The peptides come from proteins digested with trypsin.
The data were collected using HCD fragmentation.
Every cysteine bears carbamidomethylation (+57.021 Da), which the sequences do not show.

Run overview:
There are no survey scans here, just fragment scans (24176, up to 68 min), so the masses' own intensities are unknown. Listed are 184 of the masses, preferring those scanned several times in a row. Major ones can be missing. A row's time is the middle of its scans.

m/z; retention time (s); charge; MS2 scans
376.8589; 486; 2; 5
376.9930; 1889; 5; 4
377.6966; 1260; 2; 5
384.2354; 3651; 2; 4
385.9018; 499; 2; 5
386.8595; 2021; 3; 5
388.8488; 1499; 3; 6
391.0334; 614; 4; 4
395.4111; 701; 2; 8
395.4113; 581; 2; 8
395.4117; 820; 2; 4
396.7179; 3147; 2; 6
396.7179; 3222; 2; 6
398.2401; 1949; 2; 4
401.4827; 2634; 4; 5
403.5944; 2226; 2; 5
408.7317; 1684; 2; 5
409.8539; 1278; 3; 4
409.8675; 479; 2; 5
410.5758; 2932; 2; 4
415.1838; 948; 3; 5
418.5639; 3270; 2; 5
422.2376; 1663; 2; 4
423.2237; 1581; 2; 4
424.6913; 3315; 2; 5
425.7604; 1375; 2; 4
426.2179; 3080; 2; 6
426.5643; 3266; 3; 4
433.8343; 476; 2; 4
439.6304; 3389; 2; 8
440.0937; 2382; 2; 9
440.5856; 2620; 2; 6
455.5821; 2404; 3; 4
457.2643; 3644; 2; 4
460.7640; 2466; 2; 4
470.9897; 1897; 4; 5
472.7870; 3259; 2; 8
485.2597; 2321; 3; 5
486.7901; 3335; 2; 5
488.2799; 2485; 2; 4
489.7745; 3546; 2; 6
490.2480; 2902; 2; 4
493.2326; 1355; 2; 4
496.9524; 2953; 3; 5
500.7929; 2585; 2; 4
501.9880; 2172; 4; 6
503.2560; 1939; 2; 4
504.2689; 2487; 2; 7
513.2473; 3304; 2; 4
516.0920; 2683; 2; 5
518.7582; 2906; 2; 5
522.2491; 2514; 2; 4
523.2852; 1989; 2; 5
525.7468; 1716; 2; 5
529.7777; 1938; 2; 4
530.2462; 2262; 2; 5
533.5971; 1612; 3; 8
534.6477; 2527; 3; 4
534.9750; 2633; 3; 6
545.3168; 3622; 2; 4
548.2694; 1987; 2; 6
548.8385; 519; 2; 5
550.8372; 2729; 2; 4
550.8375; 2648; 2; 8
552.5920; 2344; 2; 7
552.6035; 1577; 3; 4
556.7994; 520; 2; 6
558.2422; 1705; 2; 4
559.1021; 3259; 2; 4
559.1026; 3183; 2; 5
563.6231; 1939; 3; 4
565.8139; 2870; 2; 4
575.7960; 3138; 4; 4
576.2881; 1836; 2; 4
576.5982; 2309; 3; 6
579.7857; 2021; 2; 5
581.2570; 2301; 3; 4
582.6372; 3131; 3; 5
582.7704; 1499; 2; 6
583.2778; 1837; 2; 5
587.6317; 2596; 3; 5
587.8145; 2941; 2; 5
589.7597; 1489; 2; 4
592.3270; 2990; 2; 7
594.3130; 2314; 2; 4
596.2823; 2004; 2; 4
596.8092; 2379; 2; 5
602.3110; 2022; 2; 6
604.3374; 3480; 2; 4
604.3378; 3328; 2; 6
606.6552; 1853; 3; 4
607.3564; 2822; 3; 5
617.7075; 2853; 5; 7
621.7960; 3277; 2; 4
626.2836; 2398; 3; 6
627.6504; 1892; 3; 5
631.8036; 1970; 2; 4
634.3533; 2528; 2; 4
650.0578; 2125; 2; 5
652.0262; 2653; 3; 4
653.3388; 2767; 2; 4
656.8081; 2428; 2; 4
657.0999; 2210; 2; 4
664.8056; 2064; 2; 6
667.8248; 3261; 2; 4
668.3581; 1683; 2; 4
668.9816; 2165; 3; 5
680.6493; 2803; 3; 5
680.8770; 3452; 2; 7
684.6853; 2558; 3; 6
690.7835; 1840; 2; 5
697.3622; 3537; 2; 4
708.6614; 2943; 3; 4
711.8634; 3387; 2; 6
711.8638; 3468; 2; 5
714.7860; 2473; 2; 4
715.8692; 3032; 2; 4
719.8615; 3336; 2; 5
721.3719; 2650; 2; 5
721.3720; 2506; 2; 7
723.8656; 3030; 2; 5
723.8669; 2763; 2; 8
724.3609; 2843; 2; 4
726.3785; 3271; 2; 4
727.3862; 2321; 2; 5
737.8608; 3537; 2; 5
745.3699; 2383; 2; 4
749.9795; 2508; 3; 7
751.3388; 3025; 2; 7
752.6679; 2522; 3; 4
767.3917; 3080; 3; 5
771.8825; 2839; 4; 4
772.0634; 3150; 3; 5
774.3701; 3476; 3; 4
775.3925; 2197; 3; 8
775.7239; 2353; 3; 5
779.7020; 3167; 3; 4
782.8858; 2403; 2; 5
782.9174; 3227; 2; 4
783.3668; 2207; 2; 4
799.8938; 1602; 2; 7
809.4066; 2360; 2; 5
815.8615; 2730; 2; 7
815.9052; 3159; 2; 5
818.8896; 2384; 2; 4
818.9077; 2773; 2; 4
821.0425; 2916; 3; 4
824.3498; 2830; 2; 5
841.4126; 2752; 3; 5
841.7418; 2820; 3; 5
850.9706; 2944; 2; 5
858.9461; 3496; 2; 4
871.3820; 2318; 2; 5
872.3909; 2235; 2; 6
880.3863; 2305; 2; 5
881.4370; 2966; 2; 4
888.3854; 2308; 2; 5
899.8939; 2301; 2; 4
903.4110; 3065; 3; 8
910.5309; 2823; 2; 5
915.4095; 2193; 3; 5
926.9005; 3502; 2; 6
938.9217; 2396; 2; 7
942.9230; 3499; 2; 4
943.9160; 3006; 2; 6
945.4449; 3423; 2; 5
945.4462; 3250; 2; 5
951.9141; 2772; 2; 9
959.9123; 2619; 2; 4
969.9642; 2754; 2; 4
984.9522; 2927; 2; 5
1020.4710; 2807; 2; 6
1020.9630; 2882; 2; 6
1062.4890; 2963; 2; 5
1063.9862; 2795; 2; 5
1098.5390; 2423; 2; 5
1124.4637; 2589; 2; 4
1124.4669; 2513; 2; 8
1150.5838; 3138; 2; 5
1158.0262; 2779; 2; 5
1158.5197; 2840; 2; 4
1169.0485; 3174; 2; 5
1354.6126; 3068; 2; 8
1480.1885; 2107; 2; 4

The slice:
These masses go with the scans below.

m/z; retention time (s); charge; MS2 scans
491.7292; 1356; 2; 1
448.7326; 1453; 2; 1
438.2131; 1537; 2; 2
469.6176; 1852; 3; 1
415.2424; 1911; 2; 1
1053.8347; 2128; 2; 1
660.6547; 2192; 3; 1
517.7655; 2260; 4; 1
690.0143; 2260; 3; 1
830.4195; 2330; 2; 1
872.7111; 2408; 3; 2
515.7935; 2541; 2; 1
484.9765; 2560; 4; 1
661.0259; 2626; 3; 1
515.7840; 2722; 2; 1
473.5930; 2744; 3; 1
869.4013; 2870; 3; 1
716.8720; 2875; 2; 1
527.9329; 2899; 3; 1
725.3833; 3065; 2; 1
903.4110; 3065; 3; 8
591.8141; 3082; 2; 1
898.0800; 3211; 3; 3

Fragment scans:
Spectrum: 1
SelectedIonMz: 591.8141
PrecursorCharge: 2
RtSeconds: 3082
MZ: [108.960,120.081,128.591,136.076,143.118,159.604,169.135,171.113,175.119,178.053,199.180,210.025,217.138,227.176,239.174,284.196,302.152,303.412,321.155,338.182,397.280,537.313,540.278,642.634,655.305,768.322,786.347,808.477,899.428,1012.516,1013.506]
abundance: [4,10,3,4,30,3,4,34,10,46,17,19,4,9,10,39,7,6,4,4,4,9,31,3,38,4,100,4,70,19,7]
Best match: GLLLMDTTYR
Confidence: 0.99
Peak annotations:
| m/z | ion |
|---|---|
| 786.347 | y6+ |
| 899.428 | y7+ |
| 284.196 | b3+ |
| 655.305 | y5+ |
| 171.113 | b2+ |
| 540.278 | y4+ |
| 143.118 | a2+ |
| 1012.516 | y8+ |
| 199.180 | internal-LL-CO |
| 175.119 | y1+ |
| 227.176 | internal-LL |
| 338.182 | y2+ |
| 397.280 | b4+ |
| 321.155 | y2-NH3+ |
| 136.076 | Imm-Y |

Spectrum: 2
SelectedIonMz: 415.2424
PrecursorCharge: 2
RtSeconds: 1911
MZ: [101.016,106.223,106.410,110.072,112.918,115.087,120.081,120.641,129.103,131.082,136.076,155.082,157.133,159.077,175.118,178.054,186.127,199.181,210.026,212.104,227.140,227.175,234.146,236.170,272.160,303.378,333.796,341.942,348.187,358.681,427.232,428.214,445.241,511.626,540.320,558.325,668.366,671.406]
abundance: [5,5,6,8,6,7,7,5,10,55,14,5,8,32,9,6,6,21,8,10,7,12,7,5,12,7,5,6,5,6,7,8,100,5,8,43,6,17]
Best match: SAILPNSK
Confidence: 0.99
Peak annotations:
| m/z | ion |
|---|---|
| 445.241 | y4+ |
| 131.082 | a2+ |
| 558.325 | y5+ |
| 159.077 | b2+ |
| 199.181 | internal-IL-CO |
| 671.406 | y6+ |
| 227.175 | internal-IL |
| 272.160 | b3+ |
| 212.104 | internal-PN |
| 129.103 | y1-H2O+ |
| 540.320 | y5-H2O+ |
| 428.214 | y4-NH3+ |
| 427.232 | y4-H2O+ |
| 234.146 | y2+ |
| 348.187 | y3+ |

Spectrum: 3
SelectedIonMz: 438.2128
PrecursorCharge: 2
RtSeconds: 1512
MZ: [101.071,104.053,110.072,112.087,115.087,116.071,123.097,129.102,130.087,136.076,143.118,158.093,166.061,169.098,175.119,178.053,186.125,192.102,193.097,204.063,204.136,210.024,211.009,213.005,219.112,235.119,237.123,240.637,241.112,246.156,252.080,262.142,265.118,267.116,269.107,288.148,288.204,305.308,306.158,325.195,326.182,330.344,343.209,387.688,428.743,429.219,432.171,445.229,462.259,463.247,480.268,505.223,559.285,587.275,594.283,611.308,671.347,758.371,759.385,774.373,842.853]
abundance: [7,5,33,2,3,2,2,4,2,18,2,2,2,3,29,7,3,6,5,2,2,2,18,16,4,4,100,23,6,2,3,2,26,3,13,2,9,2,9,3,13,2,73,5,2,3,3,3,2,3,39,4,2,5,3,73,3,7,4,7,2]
Best match: TYMHPAR
Confidence: 0.99
Peak annotations:
| m/z | ion |
|---|---|
| 237.123 | a2+ |
| 611.308 | y5+ |
| 343.209 | y3+ |
| 480.268 | y4+ |
| 110.072 | Imm-H |
| 175.119 | y1+ |
| 265.118 | b2+ |
| 240.637 | y4++ |
| 136.076 | Imm-Y |
| 269.107 | internal-MH |
| 326.182 | y3-NH3+ |
| 306.158 | y5++ |
| 774.373 | y6+ |
| 241.112 | internal-MH-CO |
| 104.053 | Imm-M |
| 387.688 | y6++ |
| 235.119 | internal-HP |
| 432.171 | internal-YMH |
| 594.283 | y5-NH3+ |
| 169.098 | internal-PA |
| 462.259 | y4-H2O+ |
| 158.093 | y1-NH3+ |
| 246.156 | y2+ |
| 112.087 | Imm-R-NH3 |

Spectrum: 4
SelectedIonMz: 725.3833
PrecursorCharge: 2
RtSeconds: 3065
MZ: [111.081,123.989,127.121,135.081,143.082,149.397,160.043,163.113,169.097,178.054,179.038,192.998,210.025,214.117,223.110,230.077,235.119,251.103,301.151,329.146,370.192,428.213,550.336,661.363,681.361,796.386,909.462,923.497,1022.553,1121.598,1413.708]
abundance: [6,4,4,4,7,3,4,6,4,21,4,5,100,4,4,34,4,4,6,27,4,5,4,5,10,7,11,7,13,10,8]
Best match: DNVVILDGSNYIK
Confidence: 0.99
Peak annotations:
| m/z | ion |
|---|---|
| 230.077 | b2+ |
| 329.146 | b3+ |
| 1022.553 | y9+ |
| 909.462 | y8+ |
| 681.361 | y6+ |
| 1121.598 | y10+ |
| 796.386 | y7+ |
| 301.151 | a3+ |
| 428.213 | b4+ |

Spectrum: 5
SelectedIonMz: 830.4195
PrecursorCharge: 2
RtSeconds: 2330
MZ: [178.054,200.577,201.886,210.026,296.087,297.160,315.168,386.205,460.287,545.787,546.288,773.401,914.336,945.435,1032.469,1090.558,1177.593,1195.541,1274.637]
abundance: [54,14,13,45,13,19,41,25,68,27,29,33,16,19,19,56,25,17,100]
Best match: LSNAPSPGYNIEQAAK
Confidence: 0.90
Peak annotations:
| m/z | ion |
|---|---|
| 1274.637 | y12+ |
| 1090.558 | y10+ |
| 315.168 | b3+ |
| 546.288 | y5+ |
| 545.787 | y10++ |
| 1177.593 | y11+ |
| 386.205 | b4+ |
| 297.160 | b3-H2O+ |

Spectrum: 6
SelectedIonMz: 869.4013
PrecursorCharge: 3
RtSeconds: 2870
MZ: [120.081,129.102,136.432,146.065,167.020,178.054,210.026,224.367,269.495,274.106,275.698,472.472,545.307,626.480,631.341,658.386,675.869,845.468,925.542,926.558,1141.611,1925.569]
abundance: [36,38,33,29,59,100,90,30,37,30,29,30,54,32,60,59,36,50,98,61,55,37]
Best match: ESGCTVHFVDEGM(ox)DTGPIILQER
Confidence: 0.60
Runners-up: something unlisted (confidence 0.40)
Peak annotations:
| m/z | ion |
|---|---|
| 925.542 | y8+ |
| 658.386 | y5+ |
| 1141.611 | y10+ |
| 545.307 | y4+ |
| 120.081 | Imm-F |
| 274.106 | b3+ |

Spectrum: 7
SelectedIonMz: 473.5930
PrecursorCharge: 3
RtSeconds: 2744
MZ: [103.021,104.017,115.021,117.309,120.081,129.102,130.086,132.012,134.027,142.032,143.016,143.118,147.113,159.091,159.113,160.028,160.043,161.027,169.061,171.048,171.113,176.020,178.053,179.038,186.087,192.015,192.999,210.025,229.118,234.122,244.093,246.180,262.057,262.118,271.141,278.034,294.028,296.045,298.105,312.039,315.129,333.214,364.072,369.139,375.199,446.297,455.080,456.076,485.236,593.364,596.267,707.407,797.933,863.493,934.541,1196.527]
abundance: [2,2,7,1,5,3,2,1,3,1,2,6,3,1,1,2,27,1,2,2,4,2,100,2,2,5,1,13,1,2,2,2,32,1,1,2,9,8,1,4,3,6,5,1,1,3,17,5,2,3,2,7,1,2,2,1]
Best match: AVANEAGVNFISVK
Confidence: 0.90
Peak annotations:
| m/z | ion |
|---|---|
| 707.407 | y6+ |
| 333.214 | y3+ |
| 143.118 | a2+ |
| 120.081 | Imm-F |
| 171.113 | b2+ |
| 129.102 | y1-H2O+ |
| 446.297 | y4+ |
| 147.113 | y1+ |
| 593.364 | y5+ |
| 934.541 | y9+ |
| 485.236 | b5+ |
| 596.267 | b7-NH3+ |
| 130.086 | y1-NH3+ |
| 863.493 | y8+ |
| 246.180 | y2+ |

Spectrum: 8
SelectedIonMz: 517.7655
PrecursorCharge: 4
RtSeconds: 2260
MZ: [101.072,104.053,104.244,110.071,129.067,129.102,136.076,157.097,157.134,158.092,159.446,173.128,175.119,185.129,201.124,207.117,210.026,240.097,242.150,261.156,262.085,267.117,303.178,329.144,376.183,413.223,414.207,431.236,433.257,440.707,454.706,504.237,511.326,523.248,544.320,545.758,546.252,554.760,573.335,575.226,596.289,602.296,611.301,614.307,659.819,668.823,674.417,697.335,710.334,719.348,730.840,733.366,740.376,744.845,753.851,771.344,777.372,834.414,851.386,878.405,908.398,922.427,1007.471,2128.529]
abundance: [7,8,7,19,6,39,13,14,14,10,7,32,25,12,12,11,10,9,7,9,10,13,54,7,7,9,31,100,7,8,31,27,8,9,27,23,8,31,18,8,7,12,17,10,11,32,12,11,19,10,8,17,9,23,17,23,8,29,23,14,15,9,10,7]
Best match: ECREPVHVTLDTSLQGAR
Confidence: 0.90
Peak annotations:
| m/z | ion |
|---|---|
| 431.236 | y4+ |
| 303.178 | y3+ |
| 173.128 | internal-VT-CO |
| 668.823 | b11++ |
| 414.207 | y4-NH3+ |
| 554.760 | b9++ |
| 454.706 | b7++ |
| 504.237 | b8++ |
| 544.320 | y5+ |
| 175.119 | y1+ |
| 545.758 | b9-H2O++ |
| 771.344 | b6+ |
| 110.071 | Imm-H |
| 710.334 | b12-H2O++ |
| 753.851 | b13-H2O++ |
| 611.301 | b10++ |
| 908.398 | b7+ |
| 602.296 | b10-H2O++ |
| 201.124 | internal-VT |
| 659.819 | b11-H2O++ |
| 262.085 | a2+ |
| 719.348 | b12++ |
| 1007.471 | b8+ |
| 158.092 | y1-NH3+ |
| 413.223 | y4-H2O+ |
| 575.226 | b4+ |
| 546.252 | b9-NH3++ |
| 242.150 | internal-LQ |
| 101.072 | Imm-Q |
| 433.257 | internal-PVHV |
| 129.067 | internal-GA |

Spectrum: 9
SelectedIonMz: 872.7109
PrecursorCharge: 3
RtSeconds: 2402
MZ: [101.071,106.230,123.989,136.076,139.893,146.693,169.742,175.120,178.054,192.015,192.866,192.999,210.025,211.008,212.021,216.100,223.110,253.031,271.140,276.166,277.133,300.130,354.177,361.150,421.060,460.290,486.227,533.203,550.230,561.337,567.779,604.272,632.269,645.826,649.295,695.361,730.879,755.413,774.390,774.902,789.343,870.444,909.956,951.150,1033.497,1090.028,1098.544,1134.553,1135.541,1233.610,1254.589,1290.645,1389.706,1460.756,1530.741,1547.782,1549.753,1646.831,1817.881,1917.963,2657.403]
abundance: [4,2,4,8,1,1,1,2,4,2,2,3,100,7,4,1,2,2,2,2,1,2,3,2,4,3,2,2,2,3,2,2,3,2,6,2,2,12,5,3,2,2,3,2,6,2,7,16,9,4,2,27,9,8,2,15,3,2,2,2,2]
Best match: no reliable match

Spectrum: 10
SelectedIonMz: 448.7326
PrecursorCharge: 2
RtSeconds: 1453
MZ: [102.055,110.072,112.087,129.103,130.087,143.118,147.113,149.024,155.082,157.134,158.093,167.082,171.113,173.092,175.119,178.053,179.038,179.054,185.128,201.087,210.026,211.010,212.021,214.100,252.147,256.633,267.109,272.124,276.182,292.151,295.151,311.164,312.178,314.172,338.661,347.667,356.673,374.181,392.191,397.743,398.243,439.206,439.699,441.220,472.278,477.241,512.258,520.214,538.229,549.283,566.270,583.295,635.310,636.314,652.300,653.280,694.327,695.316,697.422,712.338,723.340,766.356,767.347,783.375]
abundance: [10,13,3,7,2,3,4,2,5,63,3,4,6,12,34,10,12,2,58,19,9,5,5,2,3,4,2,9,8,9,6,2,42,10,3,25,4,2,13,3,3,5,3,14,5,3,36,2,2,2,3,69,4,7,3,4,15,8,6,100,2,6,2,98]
Best match: IAEAAEHR
Confidence: 0.99
Peak annotations:
| m/z | ion |
|---|---|
| 712.338 | y6+ |
| 783.375 | y7+ |
| 583.295 | y5+ |
| 157.134 | a2+ |
| 185.128 | b2+ |
| 312.178 | y2+ |
| 512.258 | y4+ |
| 175.119 | y1+ |
| 347.667 | y6-H2O++ |
| 201.087 | internal-AE |
| 694.327 | y6-H2O+ |
| 441.220 | y3+ |
| 392.191 | y7++ |
| 110.072 | Imm-H |
| 173.092 | internal-AE-CO |
| 314.172 | b3+ |
| 102.055 | Imm-E |
| 292.151 | y5++ |
| 272.124 | internal-AEA |
| 695.316 | y6-NH3+ |
| 295.151 | y2-NH3+ |
| 256.633 | y4++ |
| 356.673 | y6++ |
| 566.270 | y5-NH3+ |
| 112.087 | Imm-R-NH3 |
| 158.093 | y1-NH3+ |
| 267.109 | internal-EH |

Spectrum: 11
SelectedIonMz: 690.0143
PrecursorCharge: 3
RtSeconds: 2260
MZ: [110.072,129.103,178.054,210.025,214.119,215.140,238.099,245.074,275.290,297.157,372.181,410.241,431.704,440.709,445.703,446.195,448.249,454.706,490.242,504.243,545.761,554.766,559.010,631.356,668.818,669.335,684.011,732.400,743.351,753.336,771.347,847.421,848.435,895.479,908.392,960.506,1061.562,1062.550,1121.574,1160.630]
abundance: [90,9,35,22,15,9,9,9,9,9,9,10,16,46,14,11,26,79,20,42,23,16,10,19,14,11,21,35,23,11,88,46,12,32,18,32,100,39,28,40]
The same neutral mass as scan 8, in a different charge state and at about the same time. Shared peaks include scan 8's b6+, b7+, b7++, b8++, b9++ and b11++.
Best match: ECREPVHVTLDTSLQGAR
Confidence: 0.90
Peak annotations:
| m/z | ion |
|---|---|
| 1061.562 | y10+ |
| 110.072 | Imm-H |
| 771.347 | b6+ |
| 454.706 | b7++ |
| 847.421 | y8+ |
| 504.243 | b8++ |
| 1160.630 | y11+ |
| 732.400 | y7+ |
| 960.506 | y9+ |
| 743.351 | a6+ |
| 545.761 | b9-H2O++ |
| 684.011 | parent-H2O+++ |
| 631.356 | y6+ |
| 908.392 | b7+ |
| 554.766 | b9++ |
| 445.703 | b7-H2O++ |
| 668.818 | b11++ |
| 446.195 | b7-NH3++ |
| 753.336 | b6-H2O+ |
| 215.140 | internal-TL |

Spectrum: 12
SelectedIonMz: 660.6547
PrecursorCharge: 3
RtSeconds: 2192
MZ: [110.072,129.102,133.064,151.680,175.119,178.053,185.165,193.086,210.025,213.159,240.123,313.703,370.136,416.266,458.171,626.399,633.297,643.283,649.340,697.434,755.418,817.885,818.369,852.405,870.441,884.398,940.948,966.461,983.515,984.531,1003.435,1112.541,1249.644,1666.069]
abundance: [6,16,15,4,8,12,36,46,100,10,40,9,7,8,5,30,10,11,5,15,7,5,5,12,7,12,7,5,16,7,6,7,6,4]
Best match: VLDQQM(ox)HEGNDAPLLQR
Confidence: 0.90
Peak annotations:
| m/z | ion |
|---|---|
| 185.165 | a2+ |
| 626.399 | y5+ |
| 983.515 | y9+ |
| 697.434 | y6+ |
| 884.398 | y15++ |
| 852.405 | y15-CH4SO++ |
| 213.159 | b2+ |
| 313.703 | y5++ |
| 175.119 | y1+ |
| 416.266 | y3+ |
| 940.948 | y16++ |
| 110.072 | Imm-H |
| 1249.644 | y11+ |
| 817.885 | y14-H2O++ |
| 818.369 | y14-NH3++ |

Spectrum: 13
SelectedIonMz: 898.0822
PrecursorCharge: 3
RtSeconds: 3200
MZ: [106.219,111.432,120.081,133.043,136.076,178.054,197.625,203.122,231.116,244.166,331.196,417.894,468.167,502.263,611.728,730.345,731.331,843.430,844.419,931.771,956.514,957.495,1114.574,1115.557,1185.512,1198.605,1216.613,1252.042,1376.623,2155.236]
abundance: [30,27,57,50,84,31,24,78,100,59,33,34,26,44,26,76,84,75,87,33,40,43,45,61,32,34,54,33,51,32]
Best match: MVFTSSADGGSYICTGTLLNN(deam)GNSPK
Confidence: 0.80
Runners-up: MVFTSSADGGSYICTGTLLN(deam)NGNSPK (confidence 0.05); something unlisted (confidence 0.15)
Peak annotations, taking the likeliest candidate:
| m/z | ion |
|---|---|
| 231.116 | b2+ |
| 844.419 | y8+ |
| 136.076 | Imm-Y |
| 731.331 | y7+ |
| 203.122 | a2+ |
| 1115.557 | y11+ |
| 244.166 | y2+ |
| 120.081 | Imm-F |
| 1216.613 | y12+ |
| 1376.623 | y13+ |
| 133.043 | Imm-C(cam) |
| 502.263 | y5+ |
| 957.495 | y9+ |
| 1198.605 | y12-H2O+ |
| 331.196 | y3+ |

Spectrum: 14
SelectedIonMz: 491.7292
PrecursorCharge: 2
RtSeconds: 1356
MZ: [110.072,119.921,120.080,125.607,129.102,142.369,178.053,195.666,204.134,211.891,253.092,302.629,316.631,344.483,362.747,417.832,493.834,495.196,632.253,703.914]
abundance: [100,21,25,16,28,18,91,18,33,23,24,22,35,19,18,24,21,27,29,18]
Best match: HDNQHFGK
Confidence: 0.95
Peak annotations:
| m/z | ion |
|---|---|
| 110.072 | Imm-H |
| 316.631 | b5++ |
| 204.134 | y2+ |
| 632.253 | b5+ |
| 129.102 | y1-H2O+ |
| 495.196 | b4+ |
| 120.080 | Imm-F |
| 253.092 | b2+ |

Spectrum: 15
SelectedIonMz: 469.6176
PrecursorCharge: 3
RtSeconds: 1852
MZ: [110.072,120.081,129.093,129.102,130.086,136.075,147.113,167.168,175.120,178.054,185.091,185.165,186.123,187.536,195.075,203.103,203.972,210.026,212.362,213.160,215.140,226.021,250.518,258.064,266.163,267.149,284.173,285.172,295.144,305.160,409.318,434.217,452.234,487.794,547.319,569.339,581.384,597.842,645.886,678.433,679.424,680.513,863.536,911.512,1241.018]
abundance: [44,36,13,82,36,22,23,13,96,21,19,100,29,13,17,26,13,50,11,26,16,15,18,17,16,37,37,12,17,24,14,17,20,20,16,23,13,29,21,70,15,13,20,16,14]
Best match: VLTTEGKPALIHK
Confidence: 0.99
Peak annotations:
| m/z | ion |
|---|---|
| 185.165 | a2+ |
| 129.102 | y1-H2O+ |
| 678.433 | y6+ |
| 110.072 | Imm-H |
| 284.173 | y2+ |
| 267.149 | y2-NH3+ |
| 130.086 | y1-NH3+ |
| 186.123 | internal-GK |
| 597.842 | y11++ |
| 213.160 | b2+ |
| 203.103 | internal-TT |
| 147.113 | y1+ |
| 645.886 | y12-NH3++ |
| 487.794 | y9-H2O++ |
| 863.536 | y8+ |
| 185.091 | internal-TT-H2O |
| 547.319 | y10++ |
| 266.163 | y2-H2O+ |
| 215.140 | internal-LT |
| 581.384 | y5+ |

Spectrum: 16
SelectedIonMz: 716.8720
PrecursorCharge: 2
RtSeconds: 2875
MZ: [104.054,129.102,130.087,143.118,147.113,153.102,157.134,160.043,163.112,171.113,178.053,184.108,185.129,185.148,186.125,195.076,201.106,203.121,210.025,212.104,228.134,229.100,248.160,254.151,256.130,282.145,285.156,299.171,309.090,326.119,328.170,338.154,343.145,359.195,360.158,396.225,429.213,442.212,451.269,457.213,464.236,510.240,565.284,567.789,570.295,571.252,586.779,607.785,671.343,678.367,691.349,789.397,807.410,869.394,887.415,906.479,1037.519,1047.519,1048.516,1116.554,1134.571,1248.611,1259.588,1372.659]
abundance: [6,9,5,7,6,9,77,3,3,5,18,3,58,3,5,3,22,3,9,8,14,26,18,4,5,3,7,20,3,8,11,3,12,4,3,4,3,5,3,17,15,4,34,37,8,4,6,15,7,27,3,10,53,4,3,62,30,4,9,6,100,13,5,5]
Best match: ALNPMVEITSETK
Confidence: 0.99
Peak annotations:
| m/z | ion |
|---|---|
| 1134.571 | y10+ |
| 157.134 | a2+ |
| 906.479 | y8+ |
| 185.129 | b2+ |
| 807.410 | y7+ |
| 567.789 | y10++ |
| 565.284 | y5+ |
| 1037.519 | y9+ |
| 678.367 | y6+ |
| 229.100 | internal-PM |
| 201.106 | internal-PM-CO |
| 299.171 | b3+ |
| 248.160 | y2+ |
| 457.213 | internal-PMVE |
| 464.236 | y4+ |
| 228.134 | internal-LN |
| 1248.611 | y11+ |
| 343.145 | internal-NPM |
| 328.170 | internal-PMV |
| 789.397 | y7-H2O+ |
| 129.102 | y1-H2O+ |
| 212.104 | internal-NP |
| 570.295 | internal-PMVEI |
| 671.343 | internal-PMVEIT |
| 147.113 | y1+ |
| 1116.554 | y10-H2O+ |
| 104.054 | Imm-M |
| 442.212 | internal-NPMV |
| 130.087 | y1-NH3+ |
| 510.240 | b5-NH3+ |
| 396.225 | b4+ |
| 359.195 | y3-H2O+ |
| 282.145 | b3-NH3+ |
| 184.108 | internal-NP-CO |
| 360.158 | internal-MVE |

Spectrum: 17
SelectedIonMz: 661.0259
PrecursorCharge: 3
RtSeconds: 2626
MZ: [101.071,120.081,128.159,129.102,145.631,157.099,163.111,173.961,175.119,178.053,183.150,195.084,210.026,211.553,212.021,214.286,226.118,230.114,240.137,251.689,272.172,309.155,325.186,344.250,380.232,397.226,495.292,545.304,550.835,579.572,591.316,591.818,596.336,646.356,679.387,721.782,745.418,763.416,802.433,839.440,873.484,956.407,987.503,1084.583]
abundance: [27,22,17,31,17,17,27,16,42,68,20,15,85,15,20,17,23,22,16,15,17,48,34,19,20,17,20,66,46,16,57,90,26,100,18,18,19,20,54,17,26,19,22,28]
Best match: APQVVTTTPPNAGVTGALER at M+2
Confidence: 0.99
Peak annotations:
| m/z | ion |
|---|---|
| 646.356 | y6+ |
| 591.818 | y12++ isotope |
| 545.304 | y5+ |
| 591.316 | y12++ |
| 802.433 | y8+ |
| 309.155 | internal-PPN |
| 175.119 | y1+ |
| 325.186 | internal-PQV |
| 1084.583 | y11+ |
| 101.071 | Imm-Q |
| 596.336 | b6+ |
| 873.484 | y9+ |
| 987.503 | y10+ |
| 230.114 | internal-TGA |
| 495.292 | b5+ |
| 745.418 | y7+ |
| 679.387 | b7-H2O+ |

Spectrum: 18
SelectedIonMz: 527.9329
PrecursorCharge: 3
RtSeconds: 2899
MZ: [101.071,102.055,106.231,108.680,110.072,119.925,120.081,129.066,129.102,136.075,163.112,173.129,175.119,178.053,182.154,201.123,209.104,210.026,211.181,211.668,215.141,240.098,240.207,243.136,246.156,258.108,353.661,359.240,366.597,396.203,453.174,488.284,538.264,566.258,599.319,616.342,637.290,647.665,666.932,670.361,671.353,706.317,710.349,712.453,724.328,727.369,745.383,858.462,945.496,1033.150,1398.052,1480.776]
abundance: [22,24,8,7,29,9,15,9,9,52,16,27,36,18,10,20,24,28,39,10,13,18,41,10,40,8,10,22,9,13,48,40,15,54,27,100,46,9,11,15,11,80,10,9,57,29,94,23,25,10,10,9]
Best match: HAEDLASLEQELAR
Confidence: 0.99
Peak annotations:
| m/z | ion |
|---|---|
| 616.342 | y5+ |
| 745.383 | y6+ |
| 706.317 | b7-H2O+ |
| 724.328 | b7+ |
| 566.258 | b5+ |
| 453.174 | b4+ |
| 637.290 | b6+ |
| 488.284 | y4+ |
| 246.156 | y2+ |
| 175.119 | y1+ |
| 727.369 | y6-H2O+ |
| 110.072 | Imm-H |
| 173.129 | internal-SL-CO |
| 599.319 | y5-NH3+ |
| 945.496 | y8+ |
| 102.055 | Imm-E |
| 209.104 | b2+ |
| 858.462 | y7+ |
| 359.240 | y3+ |
| 101.071 | Imm-Q |
| 201.123 | internal-SL |
| 240.098 | internal-EQ-H2O |
| 538.264 | a5+ |
| 215.141 | internal-LE-CO |
| 353.661 | b7-H2O++ |
| 243.136 | internal-LE |
| 258.108 | internal-EQ |

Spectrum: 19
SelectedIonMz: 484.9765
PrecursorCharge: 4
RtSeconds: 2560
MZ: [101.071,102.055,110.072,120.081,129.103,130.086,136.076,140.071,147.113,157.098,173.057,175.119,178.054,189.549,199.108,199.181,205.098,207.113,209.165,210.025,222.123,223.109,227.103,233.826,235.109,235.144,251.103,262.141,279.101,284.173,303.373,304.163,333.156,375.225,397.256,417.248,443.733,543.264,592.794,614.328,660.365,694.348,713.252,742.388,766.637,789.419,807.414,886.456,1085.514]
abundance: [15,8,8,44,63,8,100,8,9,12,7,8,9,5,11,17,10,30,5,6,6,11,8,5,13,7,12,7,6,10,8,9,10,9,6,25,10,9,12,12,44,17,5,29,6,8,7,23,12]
Best match: GVDGSSSYVDYLCHIHK
Confidence: 0.98
Peak annotations:
| m/z | ion |
|---|---|
| 136.076 | Imm-Y |
| 129.103 | a2+ |
| 694.348 | y5+ |
| 592.794 | y9++ |
| 1085.514 | y8+ |
| 157.098 | b2+ |
| 284.173 | y2+ |
| 543.264 | y8++ |
| 147.113 | y1+ |
| 130.086 | y1-NH3+ |
| 110.072 | Imm-H |
| 397.256 | y3+ |

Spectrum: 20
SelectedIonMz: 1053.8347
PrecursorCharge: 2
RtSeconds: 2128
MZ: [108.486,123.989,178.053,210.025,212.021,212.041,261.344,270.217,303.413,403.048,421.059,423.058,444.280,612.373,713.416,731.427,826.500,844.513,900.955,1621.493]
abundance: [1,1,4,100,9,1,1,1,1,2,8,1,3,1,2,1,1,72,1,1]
Best match: no peptide assigned

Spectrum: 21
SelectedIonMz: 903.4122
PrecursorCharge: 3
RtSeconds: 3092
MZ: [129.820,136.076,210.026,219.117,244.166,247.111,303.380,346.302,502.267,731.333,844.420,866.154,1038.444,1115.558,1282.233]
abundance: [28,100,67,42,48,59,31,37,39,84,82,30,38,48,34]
Best match: M(ox)VFTSSADGGSYICTGTLLNN(deam)GNSPK
Confidence: 0.55
Runners-up: M(ox)VFTSSADGGSYICTGTLLN(deam)NGNSPK (confidence 0.05); something unlisted (confidence 0.40)
Peak annotations, taking the likeliest candidate:
| m/z | ion |
|---|---|
| 136.076 | Imm-Y |
| 731.333 | y7+ |
| 844.420 | y8+ |
| 247.111 | b2+ |
| 244.166 | y2+ |
| 219.117 | a2+ |
| 502.267 | y5+ |

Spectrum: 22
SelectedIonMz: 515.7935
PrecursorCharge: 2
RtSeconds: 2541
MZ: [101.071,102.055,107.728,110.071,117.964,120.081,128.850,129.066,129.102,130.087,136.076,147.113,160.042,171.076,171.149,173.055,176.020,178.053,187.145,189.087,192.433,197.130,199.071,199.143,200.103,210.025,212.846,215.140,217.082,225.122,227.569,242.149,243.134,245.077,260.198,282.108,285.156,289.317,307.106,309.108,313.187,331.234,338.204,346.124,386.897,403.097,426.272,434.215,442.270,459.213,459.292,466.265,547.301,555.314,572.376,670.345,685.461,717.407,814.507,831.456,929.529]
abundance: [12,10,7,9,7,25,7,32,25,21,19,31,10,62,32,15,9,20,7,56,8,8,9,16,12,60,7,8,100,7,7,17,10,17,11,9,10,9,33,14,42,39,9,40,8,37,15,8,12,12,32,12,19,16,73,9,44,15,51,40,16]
Best match: TDEIIQAIK
Confidence: 0.99
Peak annotations:
| m/z | ion |
|---|---|
| 217.082 | b2+ |
| 572.376 | y5+ |
| 189.087 | a2+ |
| 814.507 | y7+ |
| 685.461 | y6+ |
| 313.187 | internal-IQA |
| 346.124 | b3+ |
| 331.234 | y3+ |
| 459.292 | y4+ |
| 147.113 | y1+ |
| 129.102 | y1-H2O+ |
| 130.087 | y1-NH3+ |
| 242.149 | internal-IQ |
| 245.077 | internal-DE |
| 929.529 | y8+ |
| 426.272 | internal-IIQA |
| 101.071 | Imm-Q |
| 200.103 | internal-QA |
| 442.270 | y4-NH3+ |
| 459.213 | b4+ |
| 260.198 | y2+ |
| 102.055 | Imm-E |
| 243.134 | internal-EI |
| 199.071 | b2-H2O+ |
| 215.140 | internal-EI-CO |
| 225.122 | internal-EI-H2O |

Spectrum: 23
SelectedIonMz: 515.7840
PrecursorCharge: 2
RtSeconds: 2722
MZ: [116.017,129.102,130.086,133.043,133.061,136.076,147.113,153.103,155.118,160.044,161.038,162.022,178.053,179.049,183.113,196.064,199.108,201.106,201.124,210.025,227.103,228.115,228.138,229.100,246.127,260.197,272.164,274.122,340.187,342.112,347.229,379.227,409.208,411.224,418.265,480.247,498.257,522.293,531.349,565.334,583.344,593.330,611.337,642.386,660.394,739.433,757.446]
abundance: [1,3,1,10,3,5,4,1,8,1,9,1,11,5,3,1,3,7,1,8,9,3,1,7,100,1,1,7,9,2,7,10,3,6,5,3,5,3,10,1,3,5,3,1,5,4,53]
Best match: CIPELASLK
Confidence: 0.99
Peak annotations:
| m/z | ion |
|---|---|
| 246.127 | a2+ |
| 757.446 | y7+ |
| 133.043 | a1+ |
| 531.349 | y5+ |
| 379.227 | y7++ |
| 340.187 | internal-IPE |
| 227.103 | internal-PE |
| 347.229 | y3+ |
| 274.122 | b2+ |
| 411.224 | internal-PELA |
| 660.394 | y6+ |
| 418.265 | y4+ |
| 498.257 | internal-PELAS |
| 147.113 | y1+ |
| 739.433 | y7-H2O+ |
| 199.108 | internal-PE-CO |
| 129.102 | y1-H2O+ |
| 611.337 | internal-PELASL |
| 130.086 | y1-NH3+ |
| 260.197 | y2+ |
| 642.386 | y6-H2O+ |
| 201.124 | y4-NH3++ |

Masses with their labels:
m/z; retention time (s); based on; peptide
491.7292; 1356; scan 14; HDNQHFGK
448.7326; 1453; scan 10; IAEAAEHR
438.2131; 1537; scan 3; TYMHPAR
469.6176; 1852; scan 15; VLTTEGKPALIHK
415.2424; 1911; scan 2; SAILPNSK
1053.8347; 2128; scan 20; unassigned
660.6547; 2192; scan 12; VLDQQM(ox)HEGNDAPLLQR
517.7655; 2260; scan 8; ECREPVHVTLDTSLQGAR
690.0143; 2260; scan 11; ECREPVHVTLDTSLQGAR
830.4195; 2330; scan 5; LSNAPSPGYNIEQAAK
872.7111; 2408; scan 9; unassigned
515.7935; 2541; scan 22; TDEIIQAIK
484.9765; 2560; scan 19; GVDGSSSYVDYLCHIHK
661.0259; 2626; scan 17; APQVVTTTPPNAGVTGALER at M+2
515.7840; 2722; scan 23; CIPELASLK
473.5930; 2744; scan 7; AVANEAGVNFISVK
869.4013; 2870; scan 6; ESGCTVHFVDEGM(ox)DTGPIILQER (uncertain)
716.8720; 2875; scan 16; ALNPMVEITSETK
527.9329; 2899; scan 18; HAEDLASLEQELAR
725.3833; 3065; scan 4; DNVVILDGSNYIK
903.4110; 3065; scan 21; M(ox)VFTSSADGGSYICTGTLLNN(deam)GNSPK (uncertain)
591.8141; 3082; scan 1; GLLLMDTTYR
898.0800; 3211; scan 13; MVFTSSADGGSYICTGTLLNN(deam)GNSPK (site uncertain)